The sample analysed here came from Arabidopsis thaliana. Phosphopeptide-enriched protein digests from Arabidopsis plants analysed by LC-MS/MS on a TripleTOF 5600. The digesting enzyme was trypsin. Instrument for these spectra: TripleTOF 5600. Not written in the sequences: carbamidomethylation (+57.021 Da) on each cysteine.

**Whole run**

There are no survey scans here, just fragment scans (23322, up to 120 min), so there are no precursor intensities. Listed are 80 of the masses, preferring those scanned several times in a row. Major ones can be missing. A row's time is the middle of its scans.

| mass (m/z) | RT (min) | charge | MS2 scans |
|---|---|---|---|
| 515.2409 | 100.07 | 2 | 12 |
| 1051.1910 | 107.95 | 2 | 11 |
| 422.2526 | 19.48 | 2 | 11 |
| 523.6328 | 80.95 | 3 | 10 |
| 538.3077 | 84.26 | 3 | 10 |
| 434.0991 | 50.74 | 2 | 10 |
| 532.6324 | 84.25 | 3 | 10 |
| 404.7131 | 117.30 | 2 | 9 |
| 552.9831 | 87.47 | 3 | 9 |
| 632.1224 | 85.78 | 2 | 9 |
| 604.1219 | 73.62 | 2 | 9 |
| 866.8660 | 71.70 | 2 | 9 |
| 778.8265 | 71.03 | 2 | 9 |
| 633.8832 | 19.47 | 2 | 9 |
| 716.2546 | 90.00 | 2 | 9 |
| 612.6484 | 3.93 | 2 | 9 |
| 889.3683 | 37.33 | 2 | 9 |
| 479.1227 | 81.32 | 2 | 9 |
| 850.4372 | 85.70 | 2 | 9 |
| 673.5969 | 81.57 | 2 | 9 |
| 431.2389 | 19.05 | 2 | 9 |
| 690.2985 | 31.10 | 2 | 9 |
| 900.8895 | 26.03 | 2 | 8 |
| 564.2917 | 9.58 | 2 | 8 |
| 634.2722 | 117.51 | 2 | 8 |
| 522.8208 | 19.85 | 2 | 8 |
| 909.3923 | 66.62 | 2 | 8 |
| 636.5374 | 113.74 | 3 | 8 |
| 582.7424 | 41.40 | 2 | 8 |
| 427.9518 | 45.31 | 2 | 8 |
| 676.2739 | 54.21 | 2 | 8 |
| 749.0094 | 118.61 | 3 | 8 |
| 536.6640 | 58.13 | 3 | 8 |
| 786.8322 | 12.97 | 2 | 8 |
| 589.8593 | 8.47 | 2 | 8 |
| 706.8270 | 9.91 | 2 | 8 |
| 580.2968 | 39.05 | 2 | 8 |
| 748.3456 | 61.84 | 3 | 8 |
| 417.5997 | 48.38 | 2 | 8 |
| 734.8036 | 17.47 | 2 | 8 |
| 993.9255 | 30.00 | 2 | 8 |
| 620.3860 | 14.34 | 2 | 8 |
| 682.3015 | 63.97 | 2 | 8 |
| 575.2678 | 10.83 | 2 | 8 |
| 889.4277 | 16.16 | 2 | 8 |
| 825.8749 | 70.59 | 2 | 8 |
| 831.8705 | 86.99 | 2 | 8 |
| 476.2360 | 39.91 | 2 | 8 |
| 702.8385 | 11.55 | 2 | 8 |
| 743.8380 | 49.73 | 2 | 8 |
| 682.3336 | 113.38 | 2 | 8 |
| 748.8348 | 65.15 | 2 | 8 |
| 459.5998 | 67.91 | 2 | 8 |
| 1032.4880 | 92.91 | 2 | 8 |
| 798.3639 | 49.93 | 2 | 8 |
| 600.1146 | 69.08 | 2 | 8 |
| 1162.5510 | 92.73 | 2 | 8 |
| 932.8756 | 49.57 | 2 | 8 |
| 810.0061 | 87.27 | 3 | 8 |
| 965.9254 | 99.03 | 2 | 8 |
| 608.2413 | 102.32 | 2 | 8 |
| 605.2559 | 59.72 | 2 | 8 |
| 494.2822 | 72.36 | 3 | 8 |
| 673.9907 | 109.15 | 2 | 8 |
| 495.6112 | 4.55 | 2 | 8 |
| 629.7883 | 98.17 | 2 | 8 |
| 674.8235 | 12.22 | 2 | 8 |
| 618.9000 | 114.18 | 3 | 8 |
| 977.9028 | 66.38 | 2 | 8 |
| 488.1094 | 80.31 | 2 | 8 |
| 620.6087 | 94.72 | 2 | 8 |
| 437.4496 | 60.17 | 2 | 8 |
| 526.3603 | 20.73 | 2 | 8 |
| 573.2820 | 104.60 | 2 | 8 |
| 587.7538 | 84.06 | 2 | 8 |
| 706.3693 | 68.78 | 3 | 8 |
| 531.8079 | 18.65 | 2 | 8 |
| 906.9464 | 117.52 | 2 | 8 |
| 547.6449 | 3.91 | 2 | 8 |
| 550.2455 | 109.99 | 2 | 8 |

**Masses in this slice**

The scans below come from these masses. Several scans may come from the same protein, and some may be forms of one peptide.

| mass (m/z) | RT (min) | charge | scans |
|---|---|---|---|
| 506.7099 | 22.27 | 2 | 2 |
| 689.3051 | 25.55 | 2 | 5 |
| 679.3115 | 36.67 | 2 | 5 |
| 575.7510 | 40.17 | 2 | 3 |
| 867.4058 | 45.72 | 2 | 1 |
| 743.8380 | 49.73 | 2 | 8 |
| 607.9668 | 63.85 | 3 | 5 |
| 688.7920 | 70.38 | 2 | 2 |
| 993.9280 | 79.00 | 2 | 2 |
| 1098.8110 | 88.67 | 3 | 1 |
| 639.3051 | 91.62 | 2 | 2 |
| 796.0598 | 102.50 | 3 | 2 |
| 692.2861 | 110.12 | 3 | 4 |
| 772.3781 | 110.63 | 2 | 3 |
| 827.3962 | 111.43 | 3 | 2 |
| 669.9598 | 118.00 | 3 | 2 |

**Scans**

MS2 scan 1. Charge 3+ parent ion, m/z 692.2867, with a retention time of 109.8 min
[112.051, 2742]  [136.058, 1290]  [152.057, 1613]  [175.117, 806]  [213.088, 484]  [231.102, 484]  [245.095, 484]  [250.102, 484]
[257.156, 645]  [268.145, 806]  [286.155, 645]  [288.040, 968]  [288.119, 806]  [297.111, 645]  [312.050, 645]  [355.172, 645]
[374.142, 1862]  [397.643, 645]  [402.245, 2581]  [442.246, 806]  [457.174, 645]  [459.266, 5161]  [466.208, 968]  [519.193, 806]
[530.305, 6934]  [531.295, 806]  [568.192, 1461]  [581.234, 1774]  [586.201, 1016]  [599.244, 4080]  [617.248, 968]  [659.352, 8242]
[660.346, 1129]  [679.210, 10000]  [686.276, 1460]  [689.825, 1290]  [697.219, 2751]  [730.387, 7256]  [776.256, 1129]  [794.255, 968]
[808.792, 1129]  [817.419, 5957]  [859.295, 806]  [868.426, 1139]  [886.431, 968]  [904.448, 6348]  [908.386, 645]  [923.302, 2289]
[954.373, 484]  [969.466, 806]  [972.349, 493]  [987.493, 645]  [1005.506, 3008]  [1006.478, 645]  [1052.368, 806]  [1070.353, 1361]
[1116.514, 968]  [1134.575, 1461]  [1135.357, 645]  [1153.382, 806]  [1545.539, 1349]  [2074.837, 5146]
Assignments:
175.117 y1+ +R
402.245 y4+ +GGI
459.266 y5+ +G
530.305 y6+ +A
659.352 y7+ +E
730.387 y8+ +A
817.419 y9+ +S
904.448 y10+ +S
1005.506 y11+ +T
689.825 y14++ +PM[+15.9949]E
286.155 b2+ +ER
697.219 b5+ +S[+79.9663]ED
397.643 b6++ +P
1070.353 b8+ +M[+15.9949]E
586.201 b9++ +T
1545.539 b13+
808.792 b14++ +A
442.246 y5-NH3+
886.431 y10-H2O+
987.493 y11-H2O+
1116.514 y12-H2O+
268.145 b2-H2O+
355.172 b3-H3PO4+
599.244 b5-H3PO4+
679.210 b5-H2O+
776.256 b6-H2O+
923.302 b7-H2O+
1153.382 b9-H2O+
686.276 p-H2O+++
2074.837 p+
213.088 int(DP)
245.095 int(PM[+15.9949])
288.119 int(SAE)
Best match: ERS[+79.9663]EDPM[+15.9949]ETSSAEAGGGIR
P(correct): 99%
Protein: Zinc-finger homeodomain protein 1 (ZHD1, Q9FKP8)

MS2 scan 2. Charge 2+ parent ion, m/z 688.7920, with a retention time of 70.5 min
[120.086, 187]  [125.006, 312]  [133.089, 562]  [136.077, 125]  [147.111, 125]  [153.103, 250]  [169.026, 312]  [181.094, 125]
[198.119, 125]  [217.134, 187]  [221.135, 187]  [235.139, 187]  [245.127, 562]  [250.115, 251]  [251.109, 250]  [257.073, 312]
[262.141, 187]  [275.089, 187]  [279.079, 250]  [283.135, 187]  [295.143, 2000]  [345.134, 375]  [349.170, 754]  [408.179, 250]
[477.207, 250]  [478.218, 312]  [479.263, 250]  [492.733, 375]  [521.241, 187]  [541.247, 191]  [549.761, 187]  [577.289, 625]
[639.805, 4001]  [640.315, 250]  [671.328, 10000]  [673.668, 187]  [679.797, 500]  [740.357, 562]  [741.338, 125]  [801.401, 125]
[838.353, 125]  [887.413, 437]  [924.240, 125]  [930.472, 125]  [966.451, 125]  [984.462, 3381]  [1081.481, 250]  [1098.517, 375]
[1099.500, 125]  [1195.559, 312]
Assignments:
147.111 y1+ +K
262.141 y2+ +D
349.170 y3+ +S
478.218 y4+ +E
577.289 y5+ +V
740.357 y6+ +Y
887.413 y7+ +F
984.462 y8+ +P
492.733 y8++
1098.517 y9+ +N
549.761 y9++
1195.559 y10+ +P
279.079 b2+ +T[+79.9663]P
966.451 y8-H2O+
1081.481 y9-NH3+
541.247 y9-NH3++
181.094 b2-H3PO4+
295.143 b3-H3PO4+
801.401 b7-H3PO4+
639.805 p-H3PO4++
679.797 p-H2O++
217.134 int(PF-CO)
245.127 int(PF)
136.077 Y immonium
Best match: T[+79.9663]PNPFYVESDK
P(correct): 99%
Protein: DGCR14-like protein (F17A17.13, Q9S7V6)

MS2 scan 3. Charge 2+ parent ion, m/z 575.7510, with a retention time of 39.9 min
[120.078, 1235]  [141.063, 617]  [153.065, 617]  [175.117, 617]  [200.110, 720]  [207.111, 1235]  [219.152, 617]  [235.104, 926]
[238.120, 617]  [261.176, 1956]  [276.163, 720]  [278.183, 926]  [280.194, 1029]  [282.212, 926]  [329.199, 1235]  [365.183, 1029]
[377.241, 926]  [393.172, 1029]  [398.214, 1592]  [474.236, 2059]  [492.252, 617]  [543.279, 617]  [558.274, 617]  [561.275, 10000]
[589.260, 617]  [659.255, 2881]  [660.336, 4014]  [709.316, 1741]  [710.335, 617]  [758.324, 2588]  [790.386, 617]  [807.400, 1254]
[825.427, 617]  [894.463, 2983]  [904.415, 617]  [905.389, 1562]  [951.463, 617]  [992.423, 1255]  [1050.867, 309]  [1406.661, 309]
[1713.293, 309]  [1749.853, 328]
Assignments:
175.117 y1+ +R
329.199 y3+ +PG
659.255 y5+ +YS[+79.9663]
758.324 y6+ +V
905.389 y7+ +F
992.423 y8+ +S
393.172 b4+
492.252 b5+ +V
398.214 y4-H3PO4+
561.275 y5-H3PO4+
660.336 y6-H3PO4+
807.400 y7-H3PO4+
894.463 y8-H3PO4+
141.063 b2-H2O+
474.236 b5-H2O+
365.183 a4+
120.078 F immonium
Best match: ASSFVYS[+79.9663]PGR
P(correct): 99%
Protein: Probable ADP-ribosylation factor GTPase-activating protein AGD14 (AGD14, Q8RXE7)

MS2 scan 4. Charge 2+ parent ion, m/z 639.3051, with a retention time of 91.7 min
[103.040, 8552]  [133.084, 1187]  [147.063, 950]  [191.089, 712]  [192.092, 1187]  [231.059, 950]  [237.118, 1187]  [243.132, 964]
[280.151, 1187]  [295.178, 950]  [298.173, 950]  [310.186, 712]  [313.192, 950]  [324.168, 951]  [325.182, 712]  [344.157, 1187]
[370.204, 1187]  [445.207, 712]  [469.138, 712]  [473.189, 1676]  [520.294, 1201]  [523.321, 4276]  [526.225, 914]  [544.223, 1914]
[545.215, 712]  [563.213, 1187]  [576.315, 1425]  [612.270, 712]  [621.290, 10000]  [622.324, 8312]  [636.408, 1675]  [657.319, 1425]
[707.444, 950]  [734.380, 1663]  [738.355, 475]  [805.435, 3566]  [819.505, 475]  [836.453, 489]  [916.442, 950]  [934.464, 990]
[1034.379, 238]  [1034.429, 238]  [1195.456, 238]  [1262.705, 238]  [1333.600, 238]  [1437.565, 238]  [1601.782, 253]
Assignments:
621.290 y5+
734.380 y6+ +I
805.435 y7+ +A
934.464 y8+ +E
231.059 b2+ +DD
473.189 b4+ +LE
544.223 b5+ +A
657.319 b6+ +I
1034.429 b9+ +PLS[+79.9663]
313.192 y3-H3PO4+
523.321 y5-H3PO4+
636.408 y6-H3PO4+
707.444 y7-H3PO4+
916.442 y8-H2O+
243.132 int(LE)
Best match: DDLEAIPLS[+79.9663]PK
P(correct): 99%
Protein: Protein PHOTOPERIOD-INDEPENDENT EARLY FLOWERING 1 (PIE1, Q7X9V2)

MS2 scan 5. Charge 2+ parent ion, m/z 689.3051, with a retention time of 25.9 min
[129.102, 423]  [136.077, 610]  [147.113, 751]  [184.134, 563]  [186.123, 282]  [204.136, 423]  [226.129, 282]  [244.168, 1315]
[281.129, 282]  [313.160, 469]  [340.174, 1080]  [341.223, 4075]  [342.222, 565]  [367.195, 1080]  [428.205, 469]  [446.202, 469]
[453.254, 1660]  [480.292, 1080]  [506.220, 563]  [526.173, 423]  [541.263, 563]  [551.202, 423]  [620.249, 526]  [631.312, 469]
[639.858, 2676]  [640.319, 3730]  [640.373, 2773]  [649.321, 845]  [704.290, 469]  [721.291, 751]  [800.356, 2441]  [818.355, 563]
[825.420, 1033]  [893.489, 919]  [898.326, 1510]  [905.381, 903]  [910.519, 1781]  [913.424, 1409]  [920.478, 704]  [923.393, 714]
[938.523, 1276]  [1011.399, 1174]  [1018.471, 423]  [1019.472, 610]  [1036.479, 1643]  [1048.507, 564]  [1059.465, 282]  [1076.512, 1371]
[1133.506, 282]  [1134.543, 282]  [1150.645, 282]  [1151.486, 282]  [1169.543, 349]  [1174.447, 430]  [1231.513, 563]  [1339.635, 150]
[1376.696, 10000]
Assignments:
147.113 y1+ +K
204.136 y2+ +G
367.195 y3+ +Y
526.173 b4+
898.326 b8+
1011.399 b9+ +L
506.220 b9++
1231.513 b11+ +YG
129.102 y1-H2O+
186.123 y2-H2O+
1036.479 y10-H2O+
226.129 b2-H3PO4+
313.160 b3-H3PO4+
541.263 b5-H3PO4+
800.356 b8-H3PO4+
913.424 b9-H3PO4+
1076.512 b10-H3PO4+
1133.506 b11-H3PO4+
640.319 p-H3PO4++
136.077 Y immonium
Best match: S[+79.9663]RSDLGSDLYGK
P(correct): 50%
Other possibilities: SRSDLGS[+79.9663]DLYGK, 25%; SRS[+79.9663]DLGSDLYGK, 25%
Too few site-determining ions to place the modification firmly.
Protein: Protein FREE1 (FREE1, Q9ASS2)

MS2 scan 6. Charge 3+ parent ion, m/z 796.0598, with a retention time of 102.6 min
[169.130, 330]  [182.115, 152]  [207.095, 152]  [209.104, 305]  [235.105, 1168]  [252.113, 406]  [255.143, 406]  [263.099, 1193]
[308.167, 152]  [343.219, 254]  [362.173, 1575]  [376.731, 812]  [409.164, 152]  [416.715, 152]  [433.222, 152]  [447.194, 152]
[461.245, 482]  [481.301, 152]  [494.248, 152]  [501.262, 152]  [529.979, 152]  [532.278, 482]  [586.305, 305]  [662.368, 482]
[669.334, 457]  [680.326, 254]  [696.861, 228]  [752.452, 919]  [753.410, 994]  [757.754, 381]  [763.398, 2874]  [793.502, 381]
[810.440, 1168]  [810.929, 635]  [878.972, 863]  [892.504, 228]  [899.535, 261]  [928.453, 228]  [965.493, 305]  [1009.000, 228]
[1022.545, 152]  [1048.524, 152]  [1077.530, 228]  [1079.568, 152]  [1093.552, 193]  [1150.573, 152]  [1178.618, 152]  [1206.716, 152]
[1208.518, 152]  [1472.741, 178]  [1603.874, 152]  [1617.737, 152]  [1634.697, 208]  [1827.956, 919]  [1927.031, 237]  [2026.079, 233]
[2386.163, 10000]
Assignments:
752.452 y7+
376.731 y7++
662.368 y13++
263.099 b2+ +DF
362.173 b3+ +V
461.245 b4+ +V
532.278 b5+ +A
669.334 b6+ +H
1634.697 b15+
255.143 y2-NH3+
1178.618 y11-NH3+
696.861 y14-H3PO4++
753.410 y15-H3PO4++
810.440 y16-H3PO4++
878.972 y17-H3PO4++
1827.956 y18-H3PO4+
1927.031 y19-H3PO4+
2026.079 y20-H3PO4+
965.493 b9-H3PO4+
1093.552 b11-H3PO4+
1009.000 b20-H3PO4++
235.105 a2+
763.398 p-H3PO4+++
2386.163 p+
209.104 int(AH)
Best match: DFVVAHNLS[+79.9663]GALQSDGRPVAPR
P(correct): 98%
Protein: non-specific serine/threonine protein kinase (At3g23310, Q9LW66)

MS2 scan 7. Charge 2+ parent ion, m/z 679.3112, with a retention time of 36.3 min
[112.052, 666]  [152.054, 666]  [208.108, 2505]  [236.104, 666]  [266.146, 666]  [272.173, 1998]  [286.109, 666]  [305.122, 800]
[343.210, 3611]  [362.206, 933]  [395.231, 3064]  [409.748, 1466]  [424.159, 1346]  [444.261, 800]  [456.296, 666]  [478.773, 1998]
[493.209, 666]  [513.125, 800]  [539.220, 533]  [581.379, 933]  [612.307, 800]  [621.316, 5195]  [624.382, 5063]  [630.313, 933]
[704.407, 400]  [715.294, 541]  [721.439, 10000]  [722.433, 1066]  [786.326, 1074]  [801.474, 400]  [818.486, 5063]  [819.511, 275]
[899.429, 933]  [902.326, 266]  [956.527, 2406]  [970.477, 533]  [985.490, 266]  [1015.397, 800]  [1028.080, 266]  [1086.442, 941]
Assignments:
272.173 y2+ +PR
343.210 y3+ +A
456.296 y4+ +L
624.382 y6+ +PA
721.439 y7+ +P
818.486 y8+ +P
409.748 y8++
985.490 y9+ +S[+79.9663]
902.326 b9+
1015.397 b10+ +L
1086.442 b11+ +A
704.407 y7-NH3+
801.474 y8-NH3+
444.261 y9-H3PO4++
539.220 b6-H3PO4+
630.313 p-H3PO4++
Best match: [-17.0265]-QSSSS[+79.9663]PPPALAPR
P(correct): 98%
Protein: Protein IQ-DOMAIN 2 (IQD2, Q93ZH7)

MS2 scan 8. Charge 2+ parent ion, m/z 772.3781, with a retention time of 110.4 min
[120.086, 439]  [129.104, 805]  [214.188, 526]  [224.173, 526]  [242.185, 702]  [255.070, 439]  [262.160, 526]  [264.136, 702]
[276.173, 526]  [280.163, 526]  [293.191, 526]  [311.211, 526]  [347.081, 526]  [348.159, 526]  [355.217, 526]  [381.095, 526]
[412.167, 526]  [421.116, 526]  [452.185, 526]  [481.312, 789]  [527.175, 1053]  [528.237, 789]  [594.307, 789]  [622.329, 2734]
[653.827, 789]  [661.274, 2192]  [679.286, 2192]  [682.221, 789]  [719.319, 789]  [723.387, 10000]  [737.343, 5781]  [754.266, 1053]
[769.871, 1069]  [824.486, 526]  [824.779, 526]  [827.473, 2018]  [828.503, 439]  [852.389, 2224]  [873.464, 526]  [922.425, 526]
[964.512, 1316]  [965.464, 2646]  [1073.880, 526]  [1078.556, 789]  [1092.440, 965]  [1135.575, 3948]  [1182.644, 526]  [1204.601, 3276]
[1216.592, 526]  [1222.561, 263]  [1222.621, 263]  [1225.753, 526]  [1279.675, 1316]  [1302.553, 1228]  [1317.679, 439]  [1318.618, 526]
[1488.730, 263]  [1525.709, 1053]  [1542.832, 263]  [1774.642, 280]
Assignments:
622.329 y6+
852.389 y8+ +DD
965.464 y9+ +L
1078.556 y10+ +I
1135.575 y11+ +G
1302.553 y12+ +S[+79.9663]
242.185 b2+ +KI
922.425 b8+
1222.561 b12+
1204.601 y12-H3PO4+
1317.679 y13-H3PO4+
224.173 b2-H2O+
311.211 b3-H3PO4+
481.312 b5-H3PO4+
355.217 b7-H3PO4++
214.188 a2+
723.387 p-H3PO4++
Best match: KIS[+79.9663]GILDDGSVGFR
P(correct): 99%
Protein: Chloride channel protein CLC-c (CLC-C, Q96282)

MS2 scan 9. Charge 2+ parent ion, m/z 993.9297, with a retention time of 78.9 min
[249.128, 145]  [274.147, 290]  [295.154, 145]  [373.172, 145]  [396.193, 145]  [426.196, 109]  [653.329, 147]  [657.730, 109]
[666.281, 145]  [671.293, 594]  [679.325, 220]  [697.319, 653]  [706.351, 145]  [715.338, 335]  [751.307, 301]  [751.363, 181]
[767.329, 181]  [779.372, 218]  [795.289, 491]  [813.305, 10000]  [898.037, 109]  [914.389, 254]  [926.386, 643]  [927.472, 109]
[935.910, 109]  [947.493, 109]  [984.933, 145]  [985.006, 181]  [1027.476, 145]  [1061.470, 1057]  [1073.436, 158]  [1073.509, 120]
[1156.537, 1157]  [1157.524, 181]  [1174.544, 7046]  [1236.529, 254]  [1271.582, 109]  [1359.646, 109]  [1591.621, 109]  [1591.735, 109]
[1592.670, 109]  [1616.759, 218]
Assignments:
813.305 y8+
926.386 y9+ +I
1073.436 y10+ +F
1236.529 y11+ +Y
396.193 b3+ +FFT
914.389 b7+
1061.470 b8+ +F
1174.544 b9+ +I
1271.582 b10+ +P
715.338 y8-H3PO4+
795.289 y8-H2O+
1156.537 b9-H2O+
984.933 p-H2O++
373.172 int(PSST)
666.281 int(PEEYF)
Best match: FFTPEEYFIPSSTS[+79.9663]PGT
P(correct): 70%
Other possibilities: FFTPEEYFIPSST[+79.9663]SPGT, 5%; FFTPEEYFIPSSTSPGT[+79.9663], 5%; anything else, 20%
Too few site-determining ions to place the modification firmly.
Protein: Polynucleotide 3'-phosphatase ZDP (ZDP, Q84JE8)

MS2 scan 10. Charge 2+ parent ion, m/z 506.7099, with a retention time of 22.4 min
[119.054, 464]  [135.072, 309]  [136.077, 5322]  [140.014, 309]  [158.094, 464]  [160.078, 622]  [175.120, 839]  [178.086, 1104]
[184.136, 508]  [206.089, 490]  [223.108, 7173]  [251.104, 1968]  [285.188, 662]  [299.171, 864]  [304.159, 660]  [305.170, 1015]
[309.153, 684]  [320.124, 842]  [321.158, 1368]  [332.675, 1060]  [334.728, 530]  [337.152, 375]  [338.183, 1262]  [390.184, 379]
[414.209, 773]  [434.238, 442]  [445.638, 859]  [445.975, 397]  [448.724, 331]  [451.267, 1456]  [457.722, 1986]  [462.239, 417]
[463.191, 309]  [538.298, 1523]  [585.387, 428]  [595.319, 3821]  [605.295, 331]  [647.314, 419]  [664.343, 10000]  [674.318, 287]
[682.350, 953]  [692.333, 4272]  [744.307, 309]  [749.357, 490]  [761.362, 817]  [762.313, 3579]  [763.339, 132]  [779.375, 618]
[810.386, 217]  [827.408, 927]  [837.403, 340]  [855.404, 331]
Assignments:
175.120 y1+ +R
338.183 y2+ +Y
451.267 y3+ +L
538.298 y4+ +S
595.319 y5+ +G
762.313 y6+ +S[+79.9663]
463.191 y7++ +Y
251.104 b2+ +SY
158.094 y1-NH3+
321.158 y2-NH3+
434.238 y3-NH3+
664.343 y6-H3PO4+
744.307 y6-H2O+
332.675 y6-H3PO4++
827.408 y7-H3PO4+
414.209 y7-H3PO4++
320.124 b3-H3PO4+
223.108 a2+
457.722 p-H3PO4++
136.077 Y immonium
Best match: SYS[+79.9663]GSLYR
P(correct): 99%
Protein: Protein kinase domain-containing protein (At5g14720, A0A384KAM9)

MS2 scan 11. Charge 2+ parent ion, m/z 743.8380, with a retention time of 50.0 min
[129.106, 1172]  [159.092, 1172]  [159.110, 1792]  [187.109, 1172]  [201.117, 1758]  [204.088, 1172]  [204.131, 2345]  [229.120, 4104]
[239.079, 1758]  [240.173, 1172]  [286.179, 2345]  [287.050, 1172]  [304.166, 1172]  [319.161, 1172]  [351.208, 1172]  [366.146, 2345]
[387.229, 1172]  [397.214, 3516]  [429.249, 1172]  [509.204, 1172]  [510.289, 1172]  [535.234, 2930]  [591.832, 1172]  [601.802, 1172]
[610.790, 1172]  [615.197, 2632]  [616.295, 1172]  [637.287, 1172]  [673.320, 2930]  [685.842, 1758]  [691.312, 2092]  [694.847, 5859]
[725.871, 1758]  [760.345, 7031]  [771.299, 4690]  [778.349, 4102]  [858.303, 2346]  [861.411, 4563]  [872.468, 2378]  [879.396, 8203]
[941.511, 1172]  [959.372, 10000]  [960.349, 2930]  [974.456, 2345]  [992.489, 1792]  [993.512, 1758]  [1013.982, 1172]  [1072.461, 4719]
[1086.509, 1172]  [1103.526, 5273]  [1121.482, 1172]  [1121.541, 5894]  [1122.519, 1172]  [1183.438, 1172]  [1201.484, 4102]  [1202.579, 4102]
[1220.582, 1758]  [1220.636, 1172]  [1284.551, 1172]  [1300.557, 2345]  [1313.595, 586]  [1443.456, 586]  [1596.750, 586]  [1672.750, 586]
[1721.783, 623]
Assignments:
204.131 y2+ +GK
319.161 y3+ +D
615.197 y5+ +S[+79.9663]E
771.299 y7+ +GV
959.372 y9+ +TS
1072.461 y10+ +L
1201.484 y11+ +E
1300.557 y12+ +V
187.109 b2+ +SV
286.179 b3+ +V
872.468 b9+
616.295 y6-H3PO4+
673.320 y7-H3PO4+
760.345 y8-H3PO4+
861.411 y9-H3PO4+
1103.526 y11-H3PO4+
1202.579 y12-H3PO4+
601.802 y12-H3PO4++
691.312 y13-H2O++
397.214 b4-H2O+
510.289 b5-H2O+
941.511 b10-H3PO4+
159.110 a2+
694.847 p-H3PO4++
229.120 int(VE)
Best match: SVVELTSGVS[+79.9663]EDGK
P(correct): 70%
Other possibilities: S[+79.9663]VVELTSGVSEDGK, 25%
Too few site-determining ions to place the modification firmly.
Protein: Oligouridylate-binding protein 1B (UBP1B, Q9LQI9)

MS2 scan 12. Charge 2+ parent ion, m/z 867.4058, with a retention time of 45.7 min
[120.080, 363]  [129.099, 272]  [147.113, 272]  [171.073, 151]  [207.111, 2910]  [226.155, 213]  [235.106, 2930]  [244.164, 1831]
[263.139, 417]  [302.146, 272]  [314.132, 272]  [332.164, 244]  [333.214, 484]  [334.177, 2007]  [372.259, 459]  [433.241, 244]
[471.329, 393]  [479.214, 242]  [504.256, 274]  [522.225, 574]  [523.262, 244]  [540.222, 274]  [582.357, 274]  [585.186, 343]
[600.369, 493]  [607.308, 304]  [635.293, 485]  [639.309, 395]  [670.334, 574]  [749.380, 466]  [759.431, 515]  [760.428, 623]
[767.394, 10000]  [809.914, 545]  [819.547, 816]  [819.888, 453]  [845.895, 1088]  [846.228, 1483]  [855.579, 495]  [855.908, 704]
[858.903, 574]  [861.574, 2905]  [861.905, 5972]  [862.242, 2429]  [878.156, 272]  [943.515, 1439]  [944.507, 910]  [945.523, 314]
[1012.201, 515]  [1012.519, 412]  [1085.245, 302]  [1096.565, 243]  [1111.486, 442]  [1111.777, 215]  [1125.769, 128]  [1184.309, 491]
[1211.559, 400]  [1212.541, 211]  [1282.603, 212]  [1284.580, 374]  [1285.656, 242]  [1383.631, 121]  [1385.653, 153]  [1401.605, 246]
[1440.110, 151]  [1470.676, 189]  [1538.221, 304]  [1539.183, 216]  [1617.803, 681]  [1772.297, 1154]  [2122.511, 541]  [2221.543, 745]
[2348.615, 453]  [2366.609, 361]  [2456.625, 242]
Assignments:
147.113 y1+ +K
333.214 y3+ +SV
759.431 y7+
943.515 y9+ +PS
1211.559 y11+ +TS[+79.9663]
1282.603 y12+ +A
1383.631 y13+ +T
1470.676 y14+ +S
263.139 b2+ +VY
1012.519 y10-H3PO4+
1285.656 y13-H3PO4+
332.164 b3-H2O+
760.428 y7+ 13C
Best match: VYSTATS[+79.9663]PSPSEISVK selected as M+1
P(correct): 80%
Other possibilities: VYSTAT[+79.9663]SPSPSEISVK selected as M+1, 5%; VYSTAT[+79.9663]SPSPSELSVK selected as M+1, 5%
Protein: Metal-dependent protein hydrolase (MJC20.7, F4K000)

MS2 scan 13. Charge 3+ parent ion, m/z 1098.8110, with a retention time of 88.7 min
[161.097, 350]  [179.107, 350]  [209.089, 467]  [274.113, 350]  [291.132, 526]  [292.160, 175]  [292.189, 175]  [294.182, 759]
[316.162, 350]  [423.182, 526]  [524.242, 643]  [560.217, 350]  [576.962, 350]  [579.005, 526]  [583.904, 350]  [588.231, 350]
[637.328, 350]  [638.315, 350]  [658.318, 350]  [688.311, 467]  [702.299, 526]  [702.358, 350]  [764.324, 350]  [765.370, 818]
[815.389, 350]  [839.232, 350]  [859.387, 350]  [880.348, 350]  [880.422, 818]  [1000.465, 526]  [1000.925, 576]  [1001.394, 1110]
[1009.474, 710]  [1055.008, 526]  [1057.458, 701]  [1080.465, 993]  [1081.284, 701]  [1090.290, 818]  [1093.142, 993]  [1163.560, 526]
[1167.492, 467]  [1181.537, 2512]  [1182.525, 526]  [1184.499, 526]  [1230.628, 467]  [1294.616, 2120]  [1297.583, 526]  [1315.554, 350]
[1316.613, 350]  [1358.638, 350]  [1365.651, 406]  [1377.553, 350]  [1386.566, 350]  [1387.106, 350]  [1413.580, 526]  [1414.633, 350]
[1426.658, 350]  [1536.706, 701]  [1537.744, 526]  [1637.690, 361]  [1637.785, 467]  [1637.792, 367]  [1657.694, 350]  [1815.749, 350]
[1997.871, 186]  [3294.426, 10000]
Assignments:
524.242 y4+
637.328 y5+ +L
765.370 y6+ +Q
880.422 y7+ +D
1181.537 y10+ +TAE
1294.616 y11+ +L
1365.651 y12+ +A
1536.706 y14+ +GN
1637.785 y15+ +T
560.217 b5+
688.311 b6+ +K
1413.580 b12+
1815.749 b16+
1057.458 b19++ +NAL
1230.628 y11-CH4SO+
859.387 b16-H3PO4++
1377.553 b25-NH3++
1093.142 p-NH3+++
3294.426 p+
Best match: IDESDKTS[+79.9663]TENIDETGNALTAEDQLTM[+15.9949]EK
P(correct): 45%
Other possibilities: IDESDKT[+79.9663]STENIDETGNALTAEDQLTM[+15.9949]EK, 25%; IDESDKTST[+79.9663]ENIDETGNALTAEDQLTM[+15.9949]EK, 20%
Too few site-determining ions to place the modification firmly.
Protein: WEB family protein At5g16730, chloroplastic (At5g16730, Q9LFE4)

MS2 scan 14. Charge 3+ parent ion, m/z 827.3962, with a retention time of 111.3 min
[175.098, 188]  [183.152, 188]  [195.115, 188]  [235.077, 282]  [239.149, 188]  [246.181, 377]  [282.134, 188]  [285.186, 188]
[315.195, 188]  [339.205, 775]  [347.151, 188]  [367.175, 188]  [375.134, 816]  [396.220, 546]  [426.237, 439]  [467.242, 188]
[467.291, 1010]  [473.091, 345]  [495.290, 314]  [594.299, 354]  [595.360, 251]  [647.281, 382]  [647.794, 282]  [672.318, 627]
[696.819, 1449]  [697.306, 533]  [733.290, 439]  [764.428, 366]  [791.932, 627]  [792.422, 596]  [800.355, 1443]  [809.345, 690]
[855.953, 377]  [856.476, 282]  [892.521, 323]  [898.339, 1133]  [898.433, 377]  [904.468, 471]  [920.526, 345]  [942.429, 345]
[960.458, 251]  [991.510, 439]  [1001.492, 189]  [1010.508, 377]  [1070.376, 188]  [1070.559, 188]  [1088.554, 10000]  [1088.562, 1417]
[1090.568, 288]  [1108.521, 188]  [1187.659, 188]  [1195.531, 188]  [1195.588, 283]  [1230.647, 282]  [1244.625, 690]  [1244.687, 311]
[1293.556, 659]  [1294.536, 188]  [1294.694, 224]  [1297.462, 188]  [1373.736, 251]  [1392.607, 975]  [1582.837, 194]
Assignments:
246.181 y2+ +VK
904.468 y9+
991.510 y10+ +S
1088.562 y11+ +P
1244.625 y13+ +GV
1582.837 y16+ +PLQ
791.932 y16++
855.953 y17++ +Q
235.077 b2+ +SM[+15.9949]
898.339 b8+
1293.556 b12+
1392.607 b13+ +V
1070.559 y11-H2O+
375.134 b4-H3PO4+
800.355 b8-H3PO4+
1010.508 b10-H3PO4+
1195.588 b12-H3PO4+
339.205 int(LQP)
426.237 int(PSLQ)
495.290 int(PLQGV)
Best match: SM[+15.9949]S[+79.9663]APSLQPLQGVPSGGLQSSEVK
P(correct): 50%
Other possibilities: SM[+15.9949]SAPS[+79.9663]LQPLQGVPSGGLQSSEVK, 25%; S[+79.9663]M[+15.9949]SAPSLQPLQGVPSGGLQSSEVK, 15%
Too few site-determining ions to place the modification firmly.
Protein: NIG (AXX17_At4g15140, A0A178V2M7)

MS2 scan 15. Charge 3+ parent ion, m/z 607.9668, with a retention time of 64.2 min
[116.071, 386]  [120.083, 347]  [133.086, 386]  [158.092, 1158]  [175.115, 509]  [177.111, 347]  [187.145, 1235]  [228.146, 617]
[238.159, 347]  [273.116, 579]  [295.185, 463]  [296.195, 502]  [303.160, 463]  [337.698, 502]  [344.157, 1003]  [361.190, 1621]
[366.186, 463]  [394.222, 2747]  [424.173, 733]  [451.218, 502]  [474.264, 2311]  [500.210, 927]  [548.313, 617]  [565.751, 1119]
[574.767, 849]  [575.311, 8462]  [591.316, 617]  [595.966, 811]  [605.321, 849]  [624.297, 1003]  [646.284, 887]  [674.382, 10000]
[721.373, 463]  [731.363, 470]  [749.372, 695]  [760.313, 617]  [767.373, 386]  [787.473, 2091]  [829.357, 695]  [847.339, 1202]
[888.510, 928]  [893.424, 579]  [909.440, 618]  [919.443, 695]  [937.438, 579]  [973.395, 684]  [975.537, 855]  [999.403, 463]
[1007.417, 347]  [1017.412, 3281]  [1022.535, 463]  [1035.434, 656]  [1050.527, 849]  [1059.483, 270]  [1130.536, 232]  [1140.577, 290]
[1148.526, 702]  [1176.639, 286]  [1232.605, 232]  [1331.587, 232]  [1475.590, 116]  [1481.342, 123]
Assignments:
361.190 y3+ +ADR
474.264 y4+ +L
575.311 y5+ +T
674.382 y6+ +V
337.698 y6++
787.473 y7+ +I
888.510 y8+ +T
975.537 y9+ +S
1176.639 y12+ +GGS
228.146 b2+ +RA
760.313 b8+
847.339 b9+ +S
424.173 b9++
1035.434 b11+ +ST
1148.526 b12+ +I
574.767 b12++
624.297 b13++ +V
731.363 b15++ +TL
158.092 y1-NH3+
273.116 y2-NH3+
344.157 y3-NH3+
394.222 b4-H3PO4+
605.321 b7-H3PO4+
303.160 b7-H3PO4++
749.372 b9-H3PO4+
937.438 b11-H3PO4+
1017.412 b11-H2O+
1050.527 b12-H3PO4+
565.751 b12-H2O++
1331.587 b14-NH3+
Best match: RAPS[+79.9663]PGGGSSTIVTLADR
P(correct): 99%
Protein: Nuclear-pore anchor (NUA, A4GSN8)

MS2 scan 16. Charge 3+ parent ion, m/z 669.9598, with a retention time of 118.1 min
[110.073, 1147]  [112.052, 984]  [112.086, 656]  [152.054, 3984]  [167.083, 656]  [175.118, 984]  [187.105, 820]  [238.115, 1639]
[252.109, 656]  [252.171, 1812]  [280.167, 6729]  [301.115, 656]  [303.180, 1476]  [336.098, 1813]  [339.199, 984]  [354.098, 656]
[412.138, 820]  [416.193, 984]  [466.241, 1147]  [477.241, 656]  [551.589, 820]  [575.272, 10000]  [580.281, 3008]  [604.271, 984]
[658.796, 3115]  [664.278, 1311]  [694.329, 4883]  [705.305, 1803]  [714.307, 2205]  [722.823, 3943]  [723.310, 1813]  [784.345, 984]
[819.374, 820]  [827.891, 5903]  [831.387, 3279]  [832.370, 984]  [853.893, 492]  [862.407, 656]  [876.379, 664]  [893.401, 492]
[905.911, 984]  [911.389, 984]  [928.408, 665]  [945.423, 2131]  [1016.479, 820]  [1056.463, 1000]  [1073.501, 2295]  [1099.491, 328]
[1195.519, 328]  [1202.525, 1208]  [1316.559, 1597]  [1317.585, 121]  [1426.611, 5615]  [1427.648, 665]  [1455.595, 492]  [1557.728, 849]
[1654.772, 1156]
Assignments:
175.118 y1+ +R
303.180 y3+ +GA
466.241 y4+ +Y
580.281 y5+ +N
694.329 y6+ +N
831.387 y7+ +H
416.193 y7++
945.423 y8+ +N
1016.479 y9+ +A
1073.501 y10+ +G
1202.525 y11+ +E
1316.559 y12+ +N
658.796 y12++
722.823 y13++ +Q
1557.728 y14+ +L
1654.772 y15+ +P
827.891 y15++
911.389 y16++ +S[+79.9663]
187.105 b2+ +VS
928.408 y8-NH3+
1056.463 y10-NH3+
1426.611 y13-H2O+
714.307 y13-NH3++
819.374 y15-NH3++
862.407 y16-H3PO4++
905.911 y17-H3PO4++
336.098 b3-H2O+
664.278 p-NH3+++
252.109 int(NH)
301.115 int(NEG)
110.073 H immonium
112.086 R-NH3 immonium
Best match: VSS[+79.9663]PLQNEGANHNNYGAR
P(correct): 99%
Protein: Uncharacterized protein (AXX17_At3g44550, A0A178V8C7)

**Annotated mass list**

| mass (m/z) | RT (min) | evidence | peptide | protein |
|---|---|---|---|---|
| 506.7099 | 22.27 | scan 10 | SYS[+79.9663]GSLYR | Protein kinase domain-containing protein (A0A384KAM9) |
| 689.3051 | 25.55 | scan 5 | S[+79.9663]RSDLGSDLYGK (site uncertain) | FREE1 |
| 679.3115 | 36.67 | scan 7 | [-17.0265]-QSSSS[+79.9663]PPPALAPR | IQD2 |
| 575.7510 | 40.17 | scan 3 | ASSFVYS[+79.9663]PGR | AGD14 |
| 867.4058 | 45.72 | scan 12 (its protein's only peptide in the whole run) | VYSTATS[+79.9663]PSPSEISVK selected as M+1 (site uncertain) | MJC20.7 (rests on one peptide) |
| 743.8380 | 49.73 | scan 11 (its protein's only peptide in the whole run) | SVVELTSGVS[+79.9663]EDGK (site uncertain) | UBP1B (rests on one peptide) |
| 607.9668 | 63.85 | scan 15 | RAPS[+79.9663]PGGGSSTIVTLADR | NUA |
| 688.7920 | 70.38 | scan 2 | T[+79.9663]PNPFYVESDK | F17A17.13 |
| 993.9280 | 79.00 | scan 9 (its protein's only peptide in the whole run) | FFTPEEYFIPSSTS[+79.9663]PGT (site uncertain) | ZDP (rests on one peptide) |
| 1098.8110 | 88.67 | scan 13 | IDESDKTS[+79.9663]TENIDETGNALTAEDQLTM[+15.9949]EK (site uncertain) | At5g16730 |
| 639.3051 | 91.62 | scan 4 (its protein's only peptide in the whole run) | DDLEAIPLS[+79.9663]PK | PIE1 (rests on one peptide) |
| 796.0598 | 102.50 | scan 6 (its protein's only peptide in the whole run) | DFVVAHNLS[+79.9663]GALQSDGRPVAPR | non-specific serine/threonine protein kinase (Q9LW66) (rests on one peptide) |
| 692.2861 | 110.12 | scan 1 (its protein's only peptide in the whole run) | ERS[+79.9663]EDPM[+15.9949]ETSSAEAGGGIR | ZHD1 (rests on one peptide) |
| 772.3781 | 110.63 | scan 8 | KIS[+79.9663]GILDDGSVGFR | CLC-C |
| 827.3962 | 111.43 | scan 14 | SM[+15.9949]S[+79.9663]APSLQPLQGVPSGGLQSSEVK (site uncertain) | NIG (A0A178V2M7) |
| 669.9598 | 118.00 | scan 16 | VSS[+79.9663]PLQNEGANHNNYGAR | Uncharacterized protein (A0A178V8C7) |